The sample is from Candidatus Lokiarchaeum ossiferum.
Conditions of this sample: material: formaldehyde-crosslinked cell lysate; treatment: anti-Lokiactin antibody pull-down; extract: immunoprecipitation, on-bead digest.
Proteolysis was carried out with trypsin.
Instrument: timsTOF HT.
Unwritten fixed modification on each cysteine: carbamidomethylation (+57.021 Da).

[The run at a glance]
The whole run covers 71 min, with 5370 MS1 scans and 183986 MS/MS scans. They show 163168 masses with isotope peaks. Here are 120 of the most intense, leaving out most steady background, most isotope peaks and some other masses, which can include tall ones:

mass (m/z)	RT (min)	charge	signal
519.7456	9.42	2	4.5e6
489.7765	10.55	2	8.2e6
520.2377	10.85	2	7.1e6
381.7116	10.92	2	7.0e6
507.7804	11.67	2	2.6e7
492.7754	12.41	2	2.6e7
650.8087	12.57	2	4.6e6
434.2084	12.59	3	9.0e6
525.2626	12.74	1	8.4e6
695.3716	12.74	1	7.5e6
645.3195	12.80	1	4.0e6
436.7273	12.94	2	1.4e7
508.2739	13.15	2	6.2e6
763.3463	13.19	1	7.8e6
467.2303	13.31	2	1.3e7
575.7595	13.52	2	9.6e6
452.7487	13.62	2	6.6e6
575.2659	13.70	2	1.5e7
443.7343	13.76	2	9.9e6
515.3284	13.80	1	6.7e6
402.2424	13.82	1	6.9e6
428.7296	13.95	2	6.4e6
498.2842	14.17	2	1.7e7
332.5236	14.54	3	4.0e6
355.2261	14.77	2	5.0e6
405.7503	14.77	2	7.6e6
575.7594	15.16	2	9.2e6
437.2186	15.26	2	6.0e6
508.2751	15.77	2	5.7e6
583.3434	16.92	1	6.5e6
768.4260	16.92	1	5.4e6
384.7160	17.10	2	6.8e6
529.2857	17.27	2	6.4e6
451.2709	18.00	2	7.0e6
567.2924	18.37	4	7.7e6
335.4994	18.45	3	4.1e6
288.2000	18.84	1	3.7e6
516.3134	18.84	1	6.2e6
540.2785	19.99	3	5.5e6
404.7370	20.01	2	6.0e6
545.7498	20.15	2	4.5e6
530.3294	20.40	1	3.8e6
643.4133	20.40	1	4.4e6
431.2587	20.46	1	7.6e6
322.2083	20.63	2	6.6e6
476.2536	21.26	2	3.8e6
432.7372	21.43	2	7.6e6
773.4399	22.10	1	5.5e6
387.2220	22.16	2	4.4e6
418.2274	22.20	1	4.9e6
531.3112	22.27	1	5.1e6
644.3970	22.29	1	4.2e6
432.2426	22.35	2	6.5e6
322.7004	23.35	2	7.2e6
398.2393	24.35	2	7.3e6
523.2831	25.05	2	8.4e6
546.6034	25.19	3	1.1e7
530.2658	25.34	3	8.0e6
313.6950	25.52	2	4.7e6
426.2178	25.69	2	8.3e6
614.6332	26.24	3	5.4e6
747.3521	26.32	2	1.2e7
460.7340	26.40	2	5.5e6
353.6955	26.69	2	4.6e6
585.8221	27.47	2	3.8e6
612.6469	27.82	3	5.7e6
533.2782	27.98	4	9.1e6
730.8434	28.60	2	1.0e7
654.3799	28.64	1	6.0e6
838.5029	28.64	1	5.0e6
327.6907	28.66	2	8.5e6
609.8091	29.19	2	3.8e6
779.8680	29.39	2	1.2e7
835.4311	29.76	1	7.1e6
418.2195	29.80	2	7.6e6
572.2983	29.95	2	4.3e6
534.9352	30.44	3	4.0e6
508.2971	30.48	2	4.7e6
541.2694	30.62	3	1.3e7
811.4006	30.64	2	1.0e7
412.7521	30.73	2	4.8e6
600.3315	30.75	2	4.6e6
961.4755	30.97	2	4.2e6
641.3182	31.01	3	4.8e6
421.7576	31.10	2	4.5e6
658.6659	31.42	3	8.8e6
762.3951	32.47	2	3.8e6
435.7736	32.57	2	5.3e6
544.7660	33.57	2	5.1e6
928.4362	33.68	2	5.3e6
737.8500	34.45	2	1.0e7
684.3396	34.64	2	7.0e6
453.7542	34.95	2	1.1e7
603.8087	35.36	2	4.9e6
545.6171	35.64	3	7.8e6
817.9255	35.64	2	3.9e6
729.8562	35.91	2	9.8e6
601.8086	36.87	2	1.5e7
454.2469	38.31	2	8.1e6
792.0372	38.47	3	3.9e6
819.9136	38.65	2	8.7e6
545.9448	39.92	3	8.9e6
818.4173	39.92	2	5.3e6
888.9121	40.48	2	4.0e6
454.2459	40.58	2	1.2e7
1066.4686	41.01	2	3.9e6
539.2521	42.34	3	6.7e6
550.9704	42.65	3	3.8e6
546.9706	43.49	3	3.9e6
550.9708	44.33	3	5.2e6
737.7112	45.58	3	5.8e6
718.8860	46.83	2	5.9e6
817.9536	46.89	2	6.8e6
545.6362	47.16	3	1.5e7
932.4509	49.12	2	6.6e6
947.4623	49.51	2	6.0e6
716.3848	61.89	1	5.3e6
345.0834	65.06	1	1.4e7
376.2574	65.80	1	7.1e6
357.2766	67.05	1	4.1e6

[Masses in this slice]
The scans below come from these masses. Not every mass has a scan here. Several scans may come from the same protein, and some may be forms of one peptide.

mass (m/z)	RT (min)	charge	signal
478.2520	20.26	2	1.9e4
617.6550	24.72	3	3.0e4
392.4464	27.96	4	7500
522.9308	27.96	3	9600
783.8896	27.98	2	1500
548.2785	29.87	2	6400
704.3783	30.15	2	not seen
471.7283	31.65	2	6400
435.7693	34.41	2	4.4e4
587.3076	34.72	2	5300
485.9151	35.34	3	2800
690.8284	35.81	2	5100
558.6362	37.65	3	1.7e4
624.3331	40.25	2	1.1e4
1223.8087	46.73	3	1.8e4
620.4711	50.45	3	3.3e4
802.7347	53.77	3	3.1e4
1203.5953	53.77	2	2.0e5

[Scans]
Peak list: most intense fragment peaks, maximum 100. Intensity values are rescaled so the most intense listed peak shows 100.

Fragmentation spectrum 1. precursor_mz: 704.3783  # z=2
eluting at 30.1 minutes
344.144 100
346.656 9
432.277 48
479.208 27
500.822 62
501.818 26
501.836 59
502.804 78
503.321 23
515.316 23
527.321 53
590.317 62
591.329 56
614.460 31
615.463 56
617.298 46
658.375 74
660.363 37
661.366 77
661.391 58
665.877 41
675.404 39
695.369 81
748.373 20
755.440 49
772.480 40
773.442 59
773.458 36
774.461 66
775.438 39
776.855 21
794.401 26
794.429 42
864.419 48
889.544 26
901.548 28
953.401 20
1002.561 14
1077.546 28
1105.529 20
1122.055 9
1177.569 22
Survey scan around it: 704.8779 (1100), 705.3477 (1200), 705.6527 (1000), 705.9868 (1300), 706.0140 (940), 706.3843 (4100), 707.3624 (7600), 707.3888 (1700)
Candidates:
1. LDDYKIDLERK, confident, 99%
From: Uncharacterized protein (NEF87_004809, A0ABY6I1E4)
Ions assigned:
m/z 344.144: b3+
m/z 695.369: precursor-H2O++
m/z 590.317: y9++
m/z 527.321: y4-H2O+
m/z 755.440: y6-H2O+
m/z 617.298: b5-H2O+
m/z 660.363: y5+
m/z 773.458: y6+
m/z 901.548: y7+
m/z 748.373: b6+
m/z 1105.529: b9+

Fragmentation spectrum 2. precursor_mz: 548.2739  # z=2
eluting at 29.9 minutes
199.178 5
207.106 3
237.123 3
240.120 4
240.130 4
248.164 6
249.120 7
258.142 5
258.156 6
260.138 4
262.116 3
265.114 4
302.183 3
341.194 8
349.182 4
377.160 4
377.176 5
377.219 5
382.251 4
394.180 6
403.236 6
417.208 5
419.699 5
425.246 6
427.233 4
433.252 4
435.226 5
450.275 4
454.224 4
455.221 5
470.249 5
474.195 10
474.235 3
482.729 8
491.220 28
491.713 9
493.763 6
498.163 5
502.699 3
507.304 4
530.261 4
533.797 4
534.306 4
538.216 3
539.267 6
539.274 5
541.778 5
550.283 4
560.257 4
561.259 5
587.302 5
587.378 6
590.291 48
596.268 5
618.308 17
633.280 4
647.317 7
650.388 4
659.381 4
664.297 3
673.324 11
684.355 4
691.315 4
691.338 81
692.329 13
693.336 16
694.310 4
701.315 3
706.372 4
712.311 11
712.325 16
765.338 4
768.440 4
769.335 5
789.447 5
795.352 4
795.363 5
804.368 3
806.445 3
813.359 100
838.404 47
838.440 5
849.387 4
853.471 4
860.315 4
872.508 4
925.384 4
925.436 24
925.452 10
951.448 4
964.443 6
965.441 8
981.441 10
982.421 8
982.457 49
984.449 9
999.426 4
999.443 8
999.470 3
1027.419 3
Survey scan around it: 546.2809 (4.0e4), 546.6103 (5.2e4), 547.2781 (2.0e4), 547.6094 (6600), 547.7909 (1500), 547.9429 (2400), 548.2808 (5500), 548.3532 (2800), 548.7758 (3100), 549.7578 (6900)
Candidates:
1. LGSFTVNDSR, confident, 99%
From: Transcription regulator TrmB N-terminal domain-containing protein (NEF87_004001, A0ABY6HYR5)
Ions assigned:
m/z 691.338: y6+
m/z 982.457: y9+
m/z 590.291: y5+
m/z 838.404: y7+
m/z 491.220: y4+
m/z 925.436: y8+
m/z 673.324: y6-H2O+
m/z 474.195: y4-NH3+
m/z 482.729: y9-H2O++
m/z 965.441: y9-NH3+
m/z 964.443: y9-H2O+
m/z 539.267: precursor-H2O++
m/z 258.142: b3+
m/z 377.176: y3+
m/z 419.699: y7++
m/z 435.226: internal SFTV
m/z 454.224: y8-H2O++
m/z 240.130: b3-H2O+

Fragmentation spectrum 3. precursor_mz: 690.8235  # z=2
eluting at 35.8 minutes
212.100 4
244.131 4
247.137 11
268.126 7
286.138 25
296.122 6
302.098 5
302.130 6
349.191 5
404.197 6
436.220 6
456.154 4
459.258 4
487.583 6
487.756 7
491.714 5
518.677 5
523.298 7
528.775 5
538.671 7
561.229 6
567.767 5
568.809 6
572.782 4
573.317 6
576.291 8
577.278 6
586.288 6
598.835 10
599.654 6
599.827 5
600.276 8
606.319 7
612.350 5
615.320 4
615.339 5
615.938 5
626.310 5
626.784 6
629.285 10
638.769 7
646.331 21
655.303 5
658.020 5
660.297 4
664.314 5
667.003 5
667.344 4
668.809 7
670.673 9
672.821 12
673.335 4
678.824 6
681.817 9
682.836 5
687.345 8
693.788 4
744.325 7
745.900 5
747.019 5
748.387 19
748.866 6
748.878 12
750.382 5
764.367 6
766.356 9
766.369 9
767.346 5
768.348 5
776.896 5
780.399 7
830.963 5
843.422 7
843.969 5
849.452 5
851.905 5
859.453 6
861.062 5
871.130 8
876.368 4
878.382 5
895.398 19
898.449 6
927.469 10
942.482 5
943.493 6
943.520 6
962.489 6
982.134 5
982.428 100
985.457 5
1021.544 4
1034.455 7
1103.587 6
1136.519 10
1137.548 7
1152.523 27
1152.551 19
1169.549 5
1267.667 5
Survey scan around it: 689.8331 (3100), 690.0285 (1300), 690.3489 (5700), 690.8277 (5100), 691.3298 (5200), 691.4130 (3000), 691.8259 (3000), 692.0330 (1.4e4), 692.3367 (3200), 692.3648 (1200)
Candidates:
1. EVGISECFGPGTK, confident, 99%
From: Fused isobutyryl-CoA mutase (NEF87_005035, A0ABY6HZ21)
Ions assigned:
m/z 982.428: y9+
m/z 1152.523: y11+
m/z 286.138: b3+
m/z 895.398: y8+
m/z 681.817: precursor-H2O++
m/z 766.356: y7+
m/z 606.319: y6+
m/z 268.126: b3-H2O+
m/z 878.382: y8-NH3+
m/z 626.310: y12++
m/z 491.714: y9++
m/z 567.767: y11-H2O++
m/z 459.258: y5+

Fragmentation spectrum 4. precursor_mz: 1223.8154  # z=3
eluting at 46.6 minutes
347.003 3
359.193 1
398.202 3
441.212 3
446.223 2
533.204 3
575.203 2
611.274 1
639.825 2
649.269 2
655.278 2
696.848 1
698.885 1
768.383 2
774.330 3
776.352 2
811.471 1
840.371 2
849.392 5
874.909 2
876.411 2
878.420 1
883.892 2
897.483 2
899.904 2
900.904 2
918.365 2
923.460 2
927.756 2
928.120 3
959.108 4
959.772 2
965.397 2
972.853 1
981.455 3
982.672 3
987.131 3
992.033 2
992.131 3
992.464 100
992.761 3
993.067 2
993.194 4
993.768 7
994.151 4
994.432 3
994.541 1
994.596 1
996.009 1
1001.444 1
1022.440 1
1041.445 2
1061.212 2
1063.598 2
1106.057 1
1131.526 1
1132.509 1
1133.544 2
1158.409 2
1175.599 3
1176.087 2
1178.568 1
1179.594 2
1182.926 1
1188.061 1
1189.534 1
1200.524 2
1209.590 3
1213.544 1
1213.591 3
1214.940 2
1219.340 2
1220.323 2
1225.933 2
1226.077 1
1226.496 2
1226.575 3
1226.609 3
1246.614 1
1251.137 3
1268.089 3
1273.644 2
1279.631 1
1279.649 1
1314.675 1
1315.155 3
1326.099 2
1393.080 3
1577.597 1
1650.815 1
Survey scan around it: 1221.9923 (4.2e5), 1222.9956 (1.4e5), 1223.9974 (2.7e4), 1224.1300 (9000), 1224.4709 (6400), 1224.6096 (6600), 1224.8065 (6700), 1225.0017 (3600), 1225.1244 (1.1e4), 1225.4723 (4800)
Candidates: no peptide assigned

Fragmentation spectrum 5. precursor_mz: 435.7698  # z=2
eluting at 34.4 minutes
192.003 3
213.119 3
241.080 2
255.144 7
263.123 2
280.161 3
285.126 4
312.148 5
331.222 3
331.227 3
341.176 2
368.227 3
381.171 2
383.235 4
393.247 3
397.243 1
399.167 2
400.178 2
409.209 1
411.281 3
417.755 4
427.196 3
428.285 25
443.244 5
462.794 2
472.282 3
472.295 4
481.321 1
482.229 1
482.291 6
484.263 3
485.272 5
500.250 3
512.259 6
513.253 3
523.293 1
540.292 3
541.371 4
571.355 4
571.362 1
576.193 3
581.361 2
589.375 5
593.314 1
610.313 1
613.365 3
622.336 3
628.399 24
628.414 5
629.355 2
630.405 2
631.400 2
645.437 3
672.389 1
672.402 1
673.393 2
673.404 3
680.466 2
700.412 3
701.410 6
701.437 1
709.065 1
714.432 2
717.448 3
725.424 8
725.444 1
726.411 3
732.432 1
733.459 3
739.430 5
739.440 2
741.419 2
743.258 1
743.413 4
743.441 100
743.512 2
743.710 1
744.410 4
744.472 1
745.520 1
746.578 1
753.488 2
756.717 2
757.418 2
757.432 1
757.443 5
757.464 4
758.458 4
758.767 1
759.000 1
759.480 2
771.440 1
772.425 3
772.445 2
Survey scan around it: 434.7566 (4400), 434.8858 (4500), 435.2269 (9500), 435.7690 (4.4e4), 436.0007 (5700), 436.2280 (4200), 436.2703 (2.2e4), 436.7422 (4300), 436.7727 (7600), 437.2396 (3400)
Candidates:
1. IESLPLAK, likely, 75%
From: Uncharacterized protein (NEF87_004809, A0ABY6I1E4), if the peptide is right
Ions assigned:
m/z 428.285: y4+
m/z 628.399: y6+
m/z 443.244: b4+
m/z 739.430: y7-H2O+
m/z 757.443: y7+
m/z 541.371: y5+

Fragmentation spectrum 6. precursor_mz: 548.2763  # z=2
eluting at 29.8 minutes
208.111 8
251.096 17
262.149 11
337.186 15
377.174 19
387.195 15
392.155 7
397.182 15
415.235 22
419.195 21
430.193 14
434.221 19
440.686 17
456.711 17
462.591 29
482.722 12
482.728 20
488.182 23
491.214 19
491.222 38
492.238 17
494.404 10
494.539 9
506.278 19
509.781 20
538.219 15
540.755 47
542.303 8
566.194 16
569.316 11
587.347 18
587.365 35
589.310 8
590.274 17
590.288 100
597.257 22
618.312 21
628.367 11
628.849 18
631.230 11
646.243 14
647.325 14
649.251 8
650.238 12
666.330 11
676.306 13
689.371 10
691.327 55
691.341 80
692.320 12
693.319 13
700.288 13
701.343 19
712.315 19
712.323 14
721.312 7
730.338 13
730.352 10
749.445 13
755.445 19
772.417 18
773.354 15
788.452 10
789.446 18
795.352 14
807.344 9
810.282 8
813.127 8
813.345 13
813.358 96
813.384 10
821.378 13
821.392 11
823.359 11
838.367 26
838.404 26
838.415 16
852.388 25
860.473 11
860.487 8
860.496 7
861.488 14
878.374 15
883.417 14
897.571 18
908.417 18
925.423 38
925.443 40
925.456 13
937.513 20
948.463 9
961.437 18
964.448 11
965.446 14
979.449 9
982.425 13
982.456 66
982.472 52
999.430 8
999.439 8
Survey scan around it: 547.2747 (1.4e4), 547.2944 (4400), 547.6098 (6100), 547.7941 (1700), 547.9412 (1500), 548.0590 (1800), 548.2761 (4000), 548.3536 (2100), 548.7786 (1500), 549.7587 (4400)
Same precursor as scan 2 and at about the same time. Recurring here: scan 2's y3+, y4+, y5+, y6+, y7+, y8+ and y9+.
Candidates:
1. LGSFTVNDSR, confident, 99%
From: Transcription regulator TrmB N-terminal domain-containing protein (NEF87_004001, A0ABY6HYR5)
Ions assigned:
m/z 590.288: y5+
m/z 691.341: y6+
m/z 982.456: y9+
m/z 925.443: y8+
m/z 491.222: y4+
m/z 838.404: y7+
m/z 482.728: y9-H2O++
m/z 377.174: y3+
m/z 908.417: y8-NH3+
m/z 387.195: b4-H2O+
m/z 965.446: y9-NH3+
m/z 430.193: internal TVND
m/z 821.378: y7-NH3+
m/z 964.448: y9-H2O+
m/z 262.149: y2+

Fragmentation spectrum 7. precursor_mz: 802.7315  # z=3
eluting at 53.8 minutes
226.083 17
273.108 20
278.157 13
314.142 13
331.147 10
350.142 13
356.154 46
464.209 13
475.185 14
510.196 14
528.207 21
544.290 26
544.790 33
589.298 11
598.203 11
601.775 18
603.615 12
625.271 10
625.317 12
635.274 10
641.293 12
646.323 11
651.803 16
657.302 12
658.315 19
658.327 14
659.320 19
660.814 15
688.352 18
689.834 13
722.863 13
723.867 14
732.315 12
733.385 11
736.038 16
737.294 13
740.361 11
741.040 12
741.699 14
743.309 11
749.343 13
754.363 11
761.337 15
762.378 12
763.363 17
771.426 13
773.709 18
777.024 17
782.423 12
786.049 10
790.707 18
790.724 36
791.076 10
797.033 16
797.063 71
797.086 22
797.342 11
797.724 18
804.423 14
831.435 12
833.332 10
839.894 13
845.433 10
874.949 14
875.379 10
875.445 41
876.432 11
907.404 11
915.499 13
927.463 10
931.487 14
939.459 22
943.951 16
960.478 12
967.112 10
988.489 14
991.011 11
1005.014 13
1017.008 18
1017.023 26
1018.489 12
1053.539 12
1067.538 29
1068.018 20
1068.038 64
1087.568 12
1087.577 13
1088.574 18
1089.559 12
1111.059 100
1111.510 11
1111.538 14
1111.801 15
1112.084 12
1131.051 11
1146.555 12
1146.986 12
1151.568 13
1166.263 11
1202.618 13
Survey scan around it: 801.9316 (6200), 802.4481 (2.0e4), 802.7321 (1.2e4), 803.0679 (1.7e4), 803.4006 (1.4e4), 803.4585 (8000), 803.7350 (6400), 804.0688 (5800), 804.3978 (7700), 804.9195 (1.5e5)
Candidates:
1. NASTGNISSKPFDPFDELEPIK, confident, 99%
From: Uncharacterized protein (NEF87_004809, A0ABY6I1E4)
Ions assigned:
m/z 1111.059: y20++
m/z 797.063: precursor-NH3+++
m/z 1068.038: y19++ isotope
m/z 356.154: b4-H2O+
m/z 544.790: y9++ isotope
m/z 1067.538: y19++
m/z 544.290: y9++
m/z 528.207: b6-NH3+
m/z 658.315: b7+
m/z 1017.008: y18++
m/z 651.803: b13-NH3++
m/z 475.185: internal DPFD
m/z 874.949: y15++
m/z 931.487: y16++
m/z 988.489: y17++
m/z 723.867: y12++
m/z 839.894: b16++
m/z 1087.568: y9+
m/z 741.040: y20+++
m/z 831.435: y14++
m/z 641.293: b7-NH3+
m/z 1146.555: y21++
m/z 960.478: b10+

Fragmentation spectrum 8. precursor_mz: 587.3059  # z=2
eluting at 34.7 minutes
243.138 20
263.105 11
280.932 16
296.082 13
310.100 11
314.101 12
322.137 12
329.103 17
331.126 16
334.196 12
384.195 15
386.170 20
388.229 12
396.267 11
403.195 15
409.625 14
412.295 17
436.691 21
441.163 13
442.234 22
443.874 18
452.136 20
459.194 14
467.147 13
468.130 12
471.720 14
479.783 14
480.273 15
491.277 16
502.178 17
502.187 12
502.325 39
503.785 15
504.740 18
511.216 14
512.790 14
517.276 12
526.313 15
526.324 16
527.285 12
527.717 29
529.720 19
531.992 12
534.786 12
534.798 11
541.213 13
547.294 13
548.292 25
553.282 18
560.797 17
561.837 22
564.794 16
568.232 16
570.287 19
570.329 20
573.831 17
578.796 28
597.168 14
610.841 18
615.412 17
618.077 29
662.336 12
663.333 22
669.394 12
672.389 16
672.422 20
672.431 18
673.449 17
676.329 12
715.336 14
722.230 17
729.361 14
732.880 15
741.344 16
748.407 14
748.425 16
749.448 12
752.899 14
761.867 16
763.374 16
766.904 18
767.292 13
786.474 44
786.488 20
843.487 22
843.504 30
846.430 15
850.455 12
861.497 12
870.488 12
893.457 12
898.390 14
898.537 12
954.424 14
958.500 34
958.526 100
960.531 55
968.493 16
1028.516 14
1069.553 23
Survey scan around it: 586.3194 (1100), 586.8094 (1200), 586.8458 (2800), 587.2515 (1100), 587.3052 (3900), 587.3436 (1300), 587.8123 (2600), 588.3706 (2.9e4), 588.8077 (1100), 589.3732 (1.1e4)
Candidates:
1. SQDGNGIELIK, confident, 99%
From: Translation initiation factor 2 subunit alpha (NEF87_001551, A0ABY6HP23)
Ions assigned:
m/z 958.526: y9+
m/z 786.474: y7+
m/z 502.325: y4+
m/z 578.796: precursor-NH3++
m/z 1069.553: y10-NH3+
m/z 843.487: y8+
m/z 672.431: y6+
m/z 615.412: y5+
m/z 331.126: b3+
m/z 502.187: b5+
m/z 534.786: y10-H2O++
m/z 314.101: b3-NH3+

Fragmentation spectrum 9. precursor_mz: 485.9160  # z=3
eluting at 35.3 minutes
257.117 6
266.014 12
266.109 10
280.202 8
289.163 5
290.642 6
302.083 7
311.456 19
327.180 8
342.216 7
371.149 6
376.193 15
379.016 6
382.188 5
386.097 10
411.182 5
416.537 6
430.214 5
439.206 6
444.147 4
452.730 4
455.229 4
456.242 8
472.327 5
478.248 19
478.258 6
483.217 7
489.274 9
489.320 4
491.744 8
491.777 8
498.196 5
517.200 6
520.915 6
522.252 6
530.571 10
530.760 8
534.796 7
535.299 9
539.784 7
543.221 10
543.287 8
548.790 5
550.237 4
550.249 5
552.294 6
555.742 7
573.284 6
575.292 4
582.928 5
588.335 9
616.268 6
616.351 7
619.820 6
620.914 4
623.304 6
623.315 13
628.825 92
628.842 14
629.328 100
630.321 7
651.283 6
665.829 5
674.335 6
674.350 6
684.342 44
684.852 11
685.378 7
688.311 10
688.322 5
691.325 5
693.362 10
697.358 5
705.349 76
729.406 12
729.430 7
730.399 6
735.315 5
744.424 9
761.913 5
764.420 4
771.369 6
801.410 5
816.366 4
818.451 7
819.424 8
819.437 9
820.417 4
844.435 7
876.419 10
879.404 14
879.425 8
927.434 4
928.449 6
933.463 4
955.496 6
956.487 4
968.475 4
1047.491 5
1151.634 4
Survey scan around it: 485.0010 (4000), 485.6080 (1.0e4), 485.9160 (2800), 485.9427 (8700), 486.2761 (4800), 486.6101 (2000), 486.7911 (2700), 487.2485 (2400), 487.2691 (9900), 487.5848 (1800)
Candidates:
1. AQGMIHISELSNR, confident, 99%
From: Translation initiation factor 2 subunit alpha (NEF87_001551, A0ABY6HP23)
Ions assigned:
m/z 629.328: y11++ isotope
m/z 628.825: y11++
m/z 705.349: y6+
m/z 684.342: y12-NH3++
m/z 478.248: y8++
m/z 376.193: y3+
m/z 489.274: y4+
m/z 535.299: y9++ isotope
m/z 534.796: y9++
m/z 818.451: y7+
m/z 619.820: y11-H2O++
m/z 955.496: y8+
m/z 382.188: internal MIH
m/z 289.163: y2+
m/z 801.410: y7-NH3+
m/z 430.214: internal QGMI
m/z 688.322: y6-NH3+
m/z 820.417: b8-H2O+
m/z 575.292: b11-H2O++

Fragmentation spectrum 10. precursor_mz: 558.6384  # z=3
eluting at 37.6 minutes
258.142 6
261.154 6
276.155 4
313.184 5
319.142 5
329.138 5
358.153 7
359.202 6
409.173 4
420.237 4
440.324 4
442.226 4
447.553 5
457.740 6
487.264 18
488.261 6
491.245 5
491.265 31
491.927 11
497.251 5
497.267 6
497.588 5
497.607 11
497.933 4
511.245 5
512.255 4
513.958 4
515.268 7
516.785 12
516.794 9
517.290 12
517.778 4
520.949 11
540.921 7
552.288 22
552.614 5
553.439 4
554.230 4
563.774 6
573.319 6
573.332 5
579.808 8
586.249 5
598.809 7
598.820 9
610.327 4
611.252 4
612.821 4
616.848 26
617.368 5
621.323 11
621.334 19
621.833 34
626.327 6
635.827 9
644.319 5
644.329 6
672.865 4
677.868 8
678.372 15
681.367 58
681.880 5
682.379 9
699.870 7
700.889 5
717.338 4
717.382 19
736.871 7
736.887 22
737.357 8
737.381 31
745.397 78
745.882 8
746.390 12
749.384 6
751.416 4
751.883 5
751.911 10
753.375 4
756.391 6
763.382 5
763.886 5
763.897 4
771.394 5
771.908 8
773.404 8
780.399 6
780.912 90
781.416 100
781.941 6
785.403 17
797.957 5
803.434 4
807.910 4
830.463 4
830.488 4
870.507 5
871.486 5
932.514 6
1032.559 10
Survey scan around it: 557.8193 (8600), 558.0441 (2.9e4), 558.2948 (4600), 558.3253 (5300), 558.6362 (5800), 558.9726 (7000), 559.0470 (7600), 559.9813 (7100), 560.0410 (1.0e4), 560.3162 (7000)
Candidates:
1. IAQESLTTIGRLDEK, confident, 99%
From: Uncharacterized protein (NEF87_000065, A0ABY6HJS5)
Ions assigned:
m/z 781.416: y14++ isotope
m/z 780.912: y14++
m/z 745.397: y13++
m/z 681.367: y12++
m/z 616.848: y11++
m/z 736.887: y13-NH3++
m/z 717.382: y6+
m/z 517.290: y9++ isotope
m/z 516.785: y9++
m/z 1032.559: y9+
m/z 771.908: y14-H2O++
m/z 699.870: b13++
m/z 258.142: y2-H2O+
m/z 497.267: y13+++
m/z 359.202: y6++
m/z 313.184: b3+
m/z 511.245: b5-H2O+
m/z 573.332: y10++
m/z 276.155: y2+
m/z 442.226: b4+
m/z 672.865: y12-NH3++
m/z 830.463: y7+

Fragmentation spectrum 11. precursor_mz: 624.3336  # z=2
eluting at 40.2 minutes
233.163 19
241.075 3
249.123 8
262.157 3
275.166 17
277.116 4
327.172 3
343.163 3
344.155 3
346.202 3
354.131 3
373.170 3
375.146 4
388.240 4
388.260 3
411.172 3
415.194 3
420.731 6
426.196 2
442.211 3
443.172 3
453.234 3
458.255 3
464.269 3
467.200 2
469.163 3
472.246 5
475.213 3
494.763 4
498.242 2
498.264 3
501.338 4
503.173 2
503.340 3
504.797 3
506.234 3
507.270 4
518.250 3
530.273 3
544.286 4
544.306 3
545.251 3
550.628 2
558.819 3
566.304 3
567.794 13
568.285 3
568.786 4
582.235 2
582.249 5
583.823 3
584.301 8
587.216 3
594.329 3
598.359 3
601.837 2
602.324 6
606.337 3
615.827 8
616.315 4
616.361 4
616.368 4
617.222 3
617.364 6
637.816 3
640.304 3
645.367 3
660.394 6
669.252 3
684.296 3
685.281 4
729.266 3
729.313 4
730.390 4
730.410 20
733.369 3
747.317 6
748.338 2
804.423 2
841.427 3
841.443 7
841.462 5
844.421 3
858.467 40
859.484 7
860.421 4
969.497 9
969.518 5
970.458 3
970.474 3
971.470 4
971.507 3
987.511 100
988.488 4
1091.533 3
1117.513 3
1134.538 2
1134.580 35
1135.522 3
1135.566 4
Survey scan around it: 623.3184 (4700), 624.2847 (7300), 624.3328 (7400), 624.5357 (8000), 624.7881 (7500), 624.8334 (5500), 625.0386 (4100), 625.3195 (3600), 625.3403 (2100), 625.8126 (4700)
Candidates:
1. IFEQNDLLGAK, confident, 99%
From: Uncharacterized protein (NEF87_004809, A0ABY6I1E4)
Ions assigned:
m/z 987.511: y9+
m/z 858.467: y8+
m/z 1134.580: y10+
m/z 730.410: y7+
m/z 233.163: a2+
m/z 567.794: y10++
m/z 969.497: y9-H2O+
m/z 615.827: precursor-NH3++
m/z 249.123: internal FE-CO
m/z 841.443: y8-NH3+
m/z 420.731: y8-H2O++
m/z 616.368: y6+
m/z 729.313: b6-H2O+
m/z 501.338: y5+
m/z 860.421: b7+
m/z 277.116: internal FE
m/z 388.260: y4+
m/z 970.474: y9-NH3+
m/z 598.359: y6-H2O+
m/z 343.163: internal NDL

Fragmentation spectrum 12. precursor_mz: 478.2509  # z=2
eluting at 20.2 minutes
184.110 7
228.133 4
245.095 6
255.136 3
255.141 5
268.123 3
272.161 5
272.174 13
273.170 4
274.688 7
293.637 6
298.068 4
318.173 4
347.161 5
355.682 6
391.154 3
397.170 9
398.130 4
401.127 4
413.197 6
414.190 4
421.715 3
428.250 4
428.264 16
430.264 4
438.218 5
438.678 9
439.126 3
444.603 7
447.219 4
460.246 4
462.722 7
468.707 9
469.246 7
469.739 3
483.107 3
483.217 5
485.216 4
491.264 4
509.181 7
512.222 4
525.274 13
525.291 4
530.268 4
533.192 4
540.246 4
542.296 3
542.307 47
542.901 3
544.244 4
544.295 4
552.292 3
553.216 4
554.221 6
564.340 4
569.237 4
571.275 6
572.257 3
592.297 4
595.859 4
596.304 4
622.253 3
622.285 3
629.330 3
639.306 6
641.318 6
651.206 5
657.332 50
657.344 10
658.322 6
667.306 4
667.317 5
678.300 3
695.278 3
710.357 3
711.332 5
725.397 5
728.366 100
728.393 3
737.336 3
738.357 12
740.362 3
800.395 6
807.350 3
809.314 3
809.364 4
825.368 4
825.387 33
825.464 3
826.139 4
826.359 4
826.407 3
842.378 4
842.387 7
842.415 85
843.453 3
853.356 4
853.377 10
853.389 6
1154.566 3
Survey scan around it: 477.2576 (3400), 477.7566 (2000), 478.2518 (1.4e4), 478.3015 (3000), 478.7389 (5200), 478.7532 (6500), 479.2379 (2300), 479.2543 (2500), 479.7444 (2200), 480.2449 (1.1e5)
Candidates:
1. INADNGVPR, confident, 99%
From: Uncharacterized protein (NEF87_000065, A0ABY6HJS5)
Ions assigned:
m/z 728.366: y7+
m/z 842.415: y8+
m/z 657.332: y6+
m/z 542.307: y5+
m/z 825.387: y8-NH3+
m/z 428.264: y4+
m/z 525.274: y5-NH3+
m/z 272.174: y2+
m/z 397.170: b4-NH3+
m/z 469.246: precursor-H2O++
m/z 413.197: y8-NH3++
m/z 355.682: y7-H2O++
m/z 255.141: y2-NH3+
m/z 711.332: y7-NH3+
m/z 667.306: b7-NH3+
m/z 228.133: b2+
m/z 710.357: y7-H2O+
m/z 421.715: y8++
m/z 469.739: precursor-NH3++

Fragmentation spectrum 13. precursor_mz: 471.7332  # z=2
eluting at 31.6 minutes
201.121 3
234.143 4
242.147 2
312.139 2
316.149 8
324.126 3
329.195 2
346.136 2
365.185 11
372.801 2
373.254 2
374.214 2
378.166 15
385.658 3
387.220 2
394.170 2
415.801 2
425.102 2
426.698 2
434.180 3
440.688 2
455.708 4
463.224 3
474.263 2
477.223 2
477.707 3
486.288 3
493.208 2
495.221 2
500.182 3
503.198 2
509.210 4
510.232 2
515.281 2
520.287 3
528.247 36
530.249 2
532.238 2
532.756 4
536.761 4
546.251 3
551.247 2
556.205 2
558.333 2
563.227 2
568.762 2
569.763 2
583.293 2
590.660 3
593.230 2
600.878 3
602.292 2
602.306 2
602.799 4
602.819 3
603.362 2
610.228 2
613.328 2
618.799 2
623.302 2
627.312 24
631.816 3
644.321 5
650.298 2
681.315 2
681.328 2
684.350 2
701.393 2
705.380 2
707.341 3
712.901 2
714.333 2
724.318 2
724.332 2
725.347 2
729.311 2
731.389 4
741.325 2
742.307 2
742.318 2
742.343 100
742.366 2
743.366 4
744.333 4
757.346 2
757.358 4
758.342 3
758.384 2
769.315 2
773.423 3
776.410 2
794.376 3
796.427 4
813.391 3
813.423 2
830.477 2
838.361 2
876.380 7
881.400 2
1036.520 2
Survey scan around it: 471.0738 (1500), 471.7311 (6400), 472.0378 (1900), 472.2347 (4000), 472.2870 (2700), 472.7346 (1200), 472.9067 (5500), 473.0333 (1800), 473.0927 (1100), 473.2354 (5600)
Candidates:
1. SLDVYMSK, confident, 99%
From: Uncharacterized protein (NEF87_004809, A0ABY6I1E4)
Ions assigned:
m/z 742.343: y6+
m/z 528.247: y4+
m/z 627.312: y5+
m/z 378.166: internal DVY
m/z 365.185: y3+
m/z 316.149: b3+
m/z 234.143: y2+
m/z 463.224: precursor-NH3++
m/z 201.121: b2+
m/z 724.332: y6-H2O+
m/z 510.232: y4-H2O+

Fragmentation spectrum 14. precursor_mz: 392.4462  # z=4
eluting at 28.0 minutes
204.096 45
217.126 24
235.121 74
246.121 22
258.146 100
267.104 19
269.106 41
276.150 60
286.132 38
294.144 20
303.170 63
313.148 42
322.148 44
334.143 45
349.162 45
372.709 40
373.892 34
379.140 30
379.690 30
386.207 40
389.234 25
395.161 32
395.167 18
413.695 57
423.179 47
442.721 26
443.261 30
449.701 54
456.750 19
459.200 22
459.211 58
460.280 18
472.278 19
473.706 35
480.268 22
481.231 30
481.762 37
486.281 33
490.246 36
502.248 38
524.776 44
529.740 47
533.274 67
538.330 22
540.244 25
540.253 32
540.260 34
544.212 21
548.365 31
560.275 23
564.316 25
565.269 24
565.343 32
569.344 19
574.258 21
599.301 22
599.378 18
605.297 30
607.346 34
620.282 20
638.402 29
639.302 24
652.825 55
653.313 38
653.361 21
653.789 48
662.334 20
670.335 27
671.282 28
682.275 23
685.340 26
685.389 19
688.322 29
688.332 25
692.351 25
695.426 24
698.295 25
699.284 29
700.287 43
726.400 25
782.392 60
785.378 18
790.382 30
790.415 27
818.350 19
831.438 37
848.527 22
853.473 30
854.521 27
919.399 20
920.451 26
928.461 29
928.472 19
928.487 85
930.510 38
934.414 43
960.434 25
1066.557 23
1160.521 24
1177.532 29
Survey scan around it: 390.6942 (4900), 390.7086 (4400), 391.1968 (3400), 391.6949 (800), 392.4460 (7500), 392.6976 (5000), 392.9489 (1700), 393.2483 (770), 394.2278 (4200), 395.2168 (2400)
Candidates:
1. MIQEHPSHFALEK, confident, 99%
From: Uncharacterized protein (NEF87_004809, A0ABY6I1E4)
Ions assigned:
m/z 258.146: y2-H2O+
m/z 928.487: y8+
m/z 533.274: y9++
m/z 652.825: y11-H2O++
m/z 372.709: y6++
m/z 653.313: y11-NH3++
m/z 831.438: y7+
m/z 607.346: y5+
m/z 960.434: b8+
m/z 389.234: y3+
m/z 726.400: y6-H2O+
m/z 639.302: b5+
m/z 1160.521: b10-H2O+
m/z 460.280: y4+

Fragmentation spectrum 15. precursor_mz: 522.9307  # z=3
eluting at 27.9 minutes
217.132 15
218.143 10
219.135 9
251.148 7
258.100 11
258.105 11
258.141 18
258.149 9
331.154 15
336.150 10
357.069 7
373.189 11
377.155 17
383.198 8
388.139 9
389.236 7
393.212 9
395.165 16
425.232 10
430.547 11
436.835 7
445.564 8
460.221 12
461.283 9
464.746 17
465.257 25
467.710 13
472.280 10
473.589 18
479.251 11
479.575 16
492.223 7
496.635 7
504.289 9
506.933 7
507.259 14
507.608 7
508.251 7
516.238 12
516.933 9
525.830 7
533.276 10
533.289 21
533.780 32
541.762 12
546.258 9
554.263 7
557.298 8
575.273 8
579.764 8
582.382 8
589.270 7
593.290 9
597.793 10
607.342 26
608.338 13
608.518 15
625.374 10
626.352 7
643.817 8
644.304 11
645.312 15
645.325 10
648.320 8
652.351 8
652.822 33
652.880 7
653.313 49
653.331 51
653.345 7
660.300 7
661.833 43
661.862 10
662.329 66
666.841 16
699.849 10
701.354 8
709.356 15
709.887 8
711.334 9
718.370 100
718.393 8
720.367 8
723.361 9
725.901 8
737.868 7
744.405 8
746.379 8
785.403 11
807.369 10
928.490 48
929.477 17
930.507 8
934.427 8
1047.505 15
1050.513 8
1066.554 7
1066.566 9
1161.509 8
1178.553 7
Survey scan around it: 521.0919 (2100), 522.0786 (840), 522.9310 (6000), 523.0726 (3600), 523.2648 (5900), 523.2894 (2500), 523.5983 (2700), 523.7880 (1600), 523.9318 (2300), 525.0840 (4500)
The same neutral mass as scan 14, in a different charge state and at about the same time. Recurring here: scan 14's y3+, y5+, y8+ and y9++.
Candidates:
1. MIQEHPSHFALEK, confident, 99%
From: Uncharacterized protein (NEF87_004809, A0ABY6I1E4)
Ions assigned:
m/z 718.370: y12++
m/z 662.329: y11++ isotope
m/z 653.313: y11-NH3++
m/z 928.490: y8+
m/z 661.833: y11++
m/z 652.822: y11-H2O++
m/z 607.342: y5+
m/z 258.141: y2-H2O+
m/z 464.746: y8++
m/z 377.155: internal QEH-H2O
m/z 395.165: internal QEH
m/z 709.356: y12-H2O++
m/z 373.189: b3+
m/z 479.251: y12+++
m/z 597.793: y10++
m/z 533.276: y9++
m/z 516.933: precursor-H2O+++
m/z 1161.509: b10-NH3+
m/z 744.405: y6+
m/z 508.251: internal IQEH
m/z 492.223: internal QEHP
m/z 1178.553: b10+
m/z 554.263: b9++
m/z 389.236: y3+

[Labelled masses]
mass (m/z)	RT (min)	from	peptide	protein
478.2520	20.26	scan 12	INADNGVPR	Uncharacterized protein (A0ABY6HJS5)
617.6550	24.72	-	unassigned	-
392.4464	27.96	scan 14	MIQEHPSHFALEK	Uncharacterized protein (A0ABY6I1E4)
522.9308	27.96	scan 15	MIQEHPSHFALEK	Uncharacterized protein (A0ABY6I1E4)
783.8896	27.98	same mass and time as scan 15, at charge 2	MIQEHPSHFALEK	Uncharacterized protein (A0ABY6I1E4)
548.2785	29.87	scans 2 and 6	LGSFTVNDSR	Transcription regulator TrmB N-terminal domain-containing protein (A0ABY6HYR5)
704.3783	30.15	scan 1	LDDYKIDLERK	Uncharacterized protein (A0ABY6I1E4)
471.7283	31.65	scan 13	SLDVYMSK	Uncharacterized protein (A0ABY6I1E4)
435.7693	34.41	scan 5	IESLPLAK (uncertain)	Uncharacterized protein (A0ABY6I1E4), if the peptide is right
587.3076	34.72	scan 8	SQDGNGIELIK	Translation initiation factor 2 subunit alpha (A0ABY6HP23)
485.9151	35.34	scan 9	AQGMIHISELSNR	Translation initiation factor 2 subunit alpha (A0ABY6HP23)
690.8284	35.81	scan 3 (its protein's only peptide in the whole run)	EVGISECFGPGTK	Fused isobutyryl-CoA mutase (A0ABY6HZ21) (rests on one peptide)
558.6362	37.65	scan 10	IAQESLTTIGRLDEK	Uncharacterized protein (A0ABY6HJS5)
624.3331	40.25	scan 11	IFEQNDLLGAK	Uncharacterized protein (A0ABY6I1E4)
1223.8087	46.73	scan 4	unassigned	-
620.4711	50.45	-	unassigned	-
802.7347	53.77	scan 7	NASTGNISSKPFDPFDELEPIK	Uncharacterized protein (A0ABY6I1E4)
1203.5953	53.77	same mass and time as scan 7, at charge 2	NASTGNISSKPFDPFDELEPIK	Uncharacterized protein (A0ABY6I1E4)

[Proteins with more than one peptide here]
- Scans 1, 7, 11, 13, 14 and 15: 5 peptides of Uncharacterized protein (NEF87_004809, A0ABY6I1E4). These scans cover residues 170-177, 236-248, 293-303, 335-345 and 382-403 of its 457 residues. Scan 5 may belong here too.
- Scans 8 and 9: 2 peptides of Translation initiation factor 2 subunit alpha (NEF87_001551, A0ABY6HP23). These scans cover residues 42-54 and 195-205 of its 276 residues.
- Scans 10 and 12: 2 peptides of Uncharacterized protein (NEF87_000065, A0ABY6HJS5). These scans cover residues 27-35 and 40-54 of its 99 residues.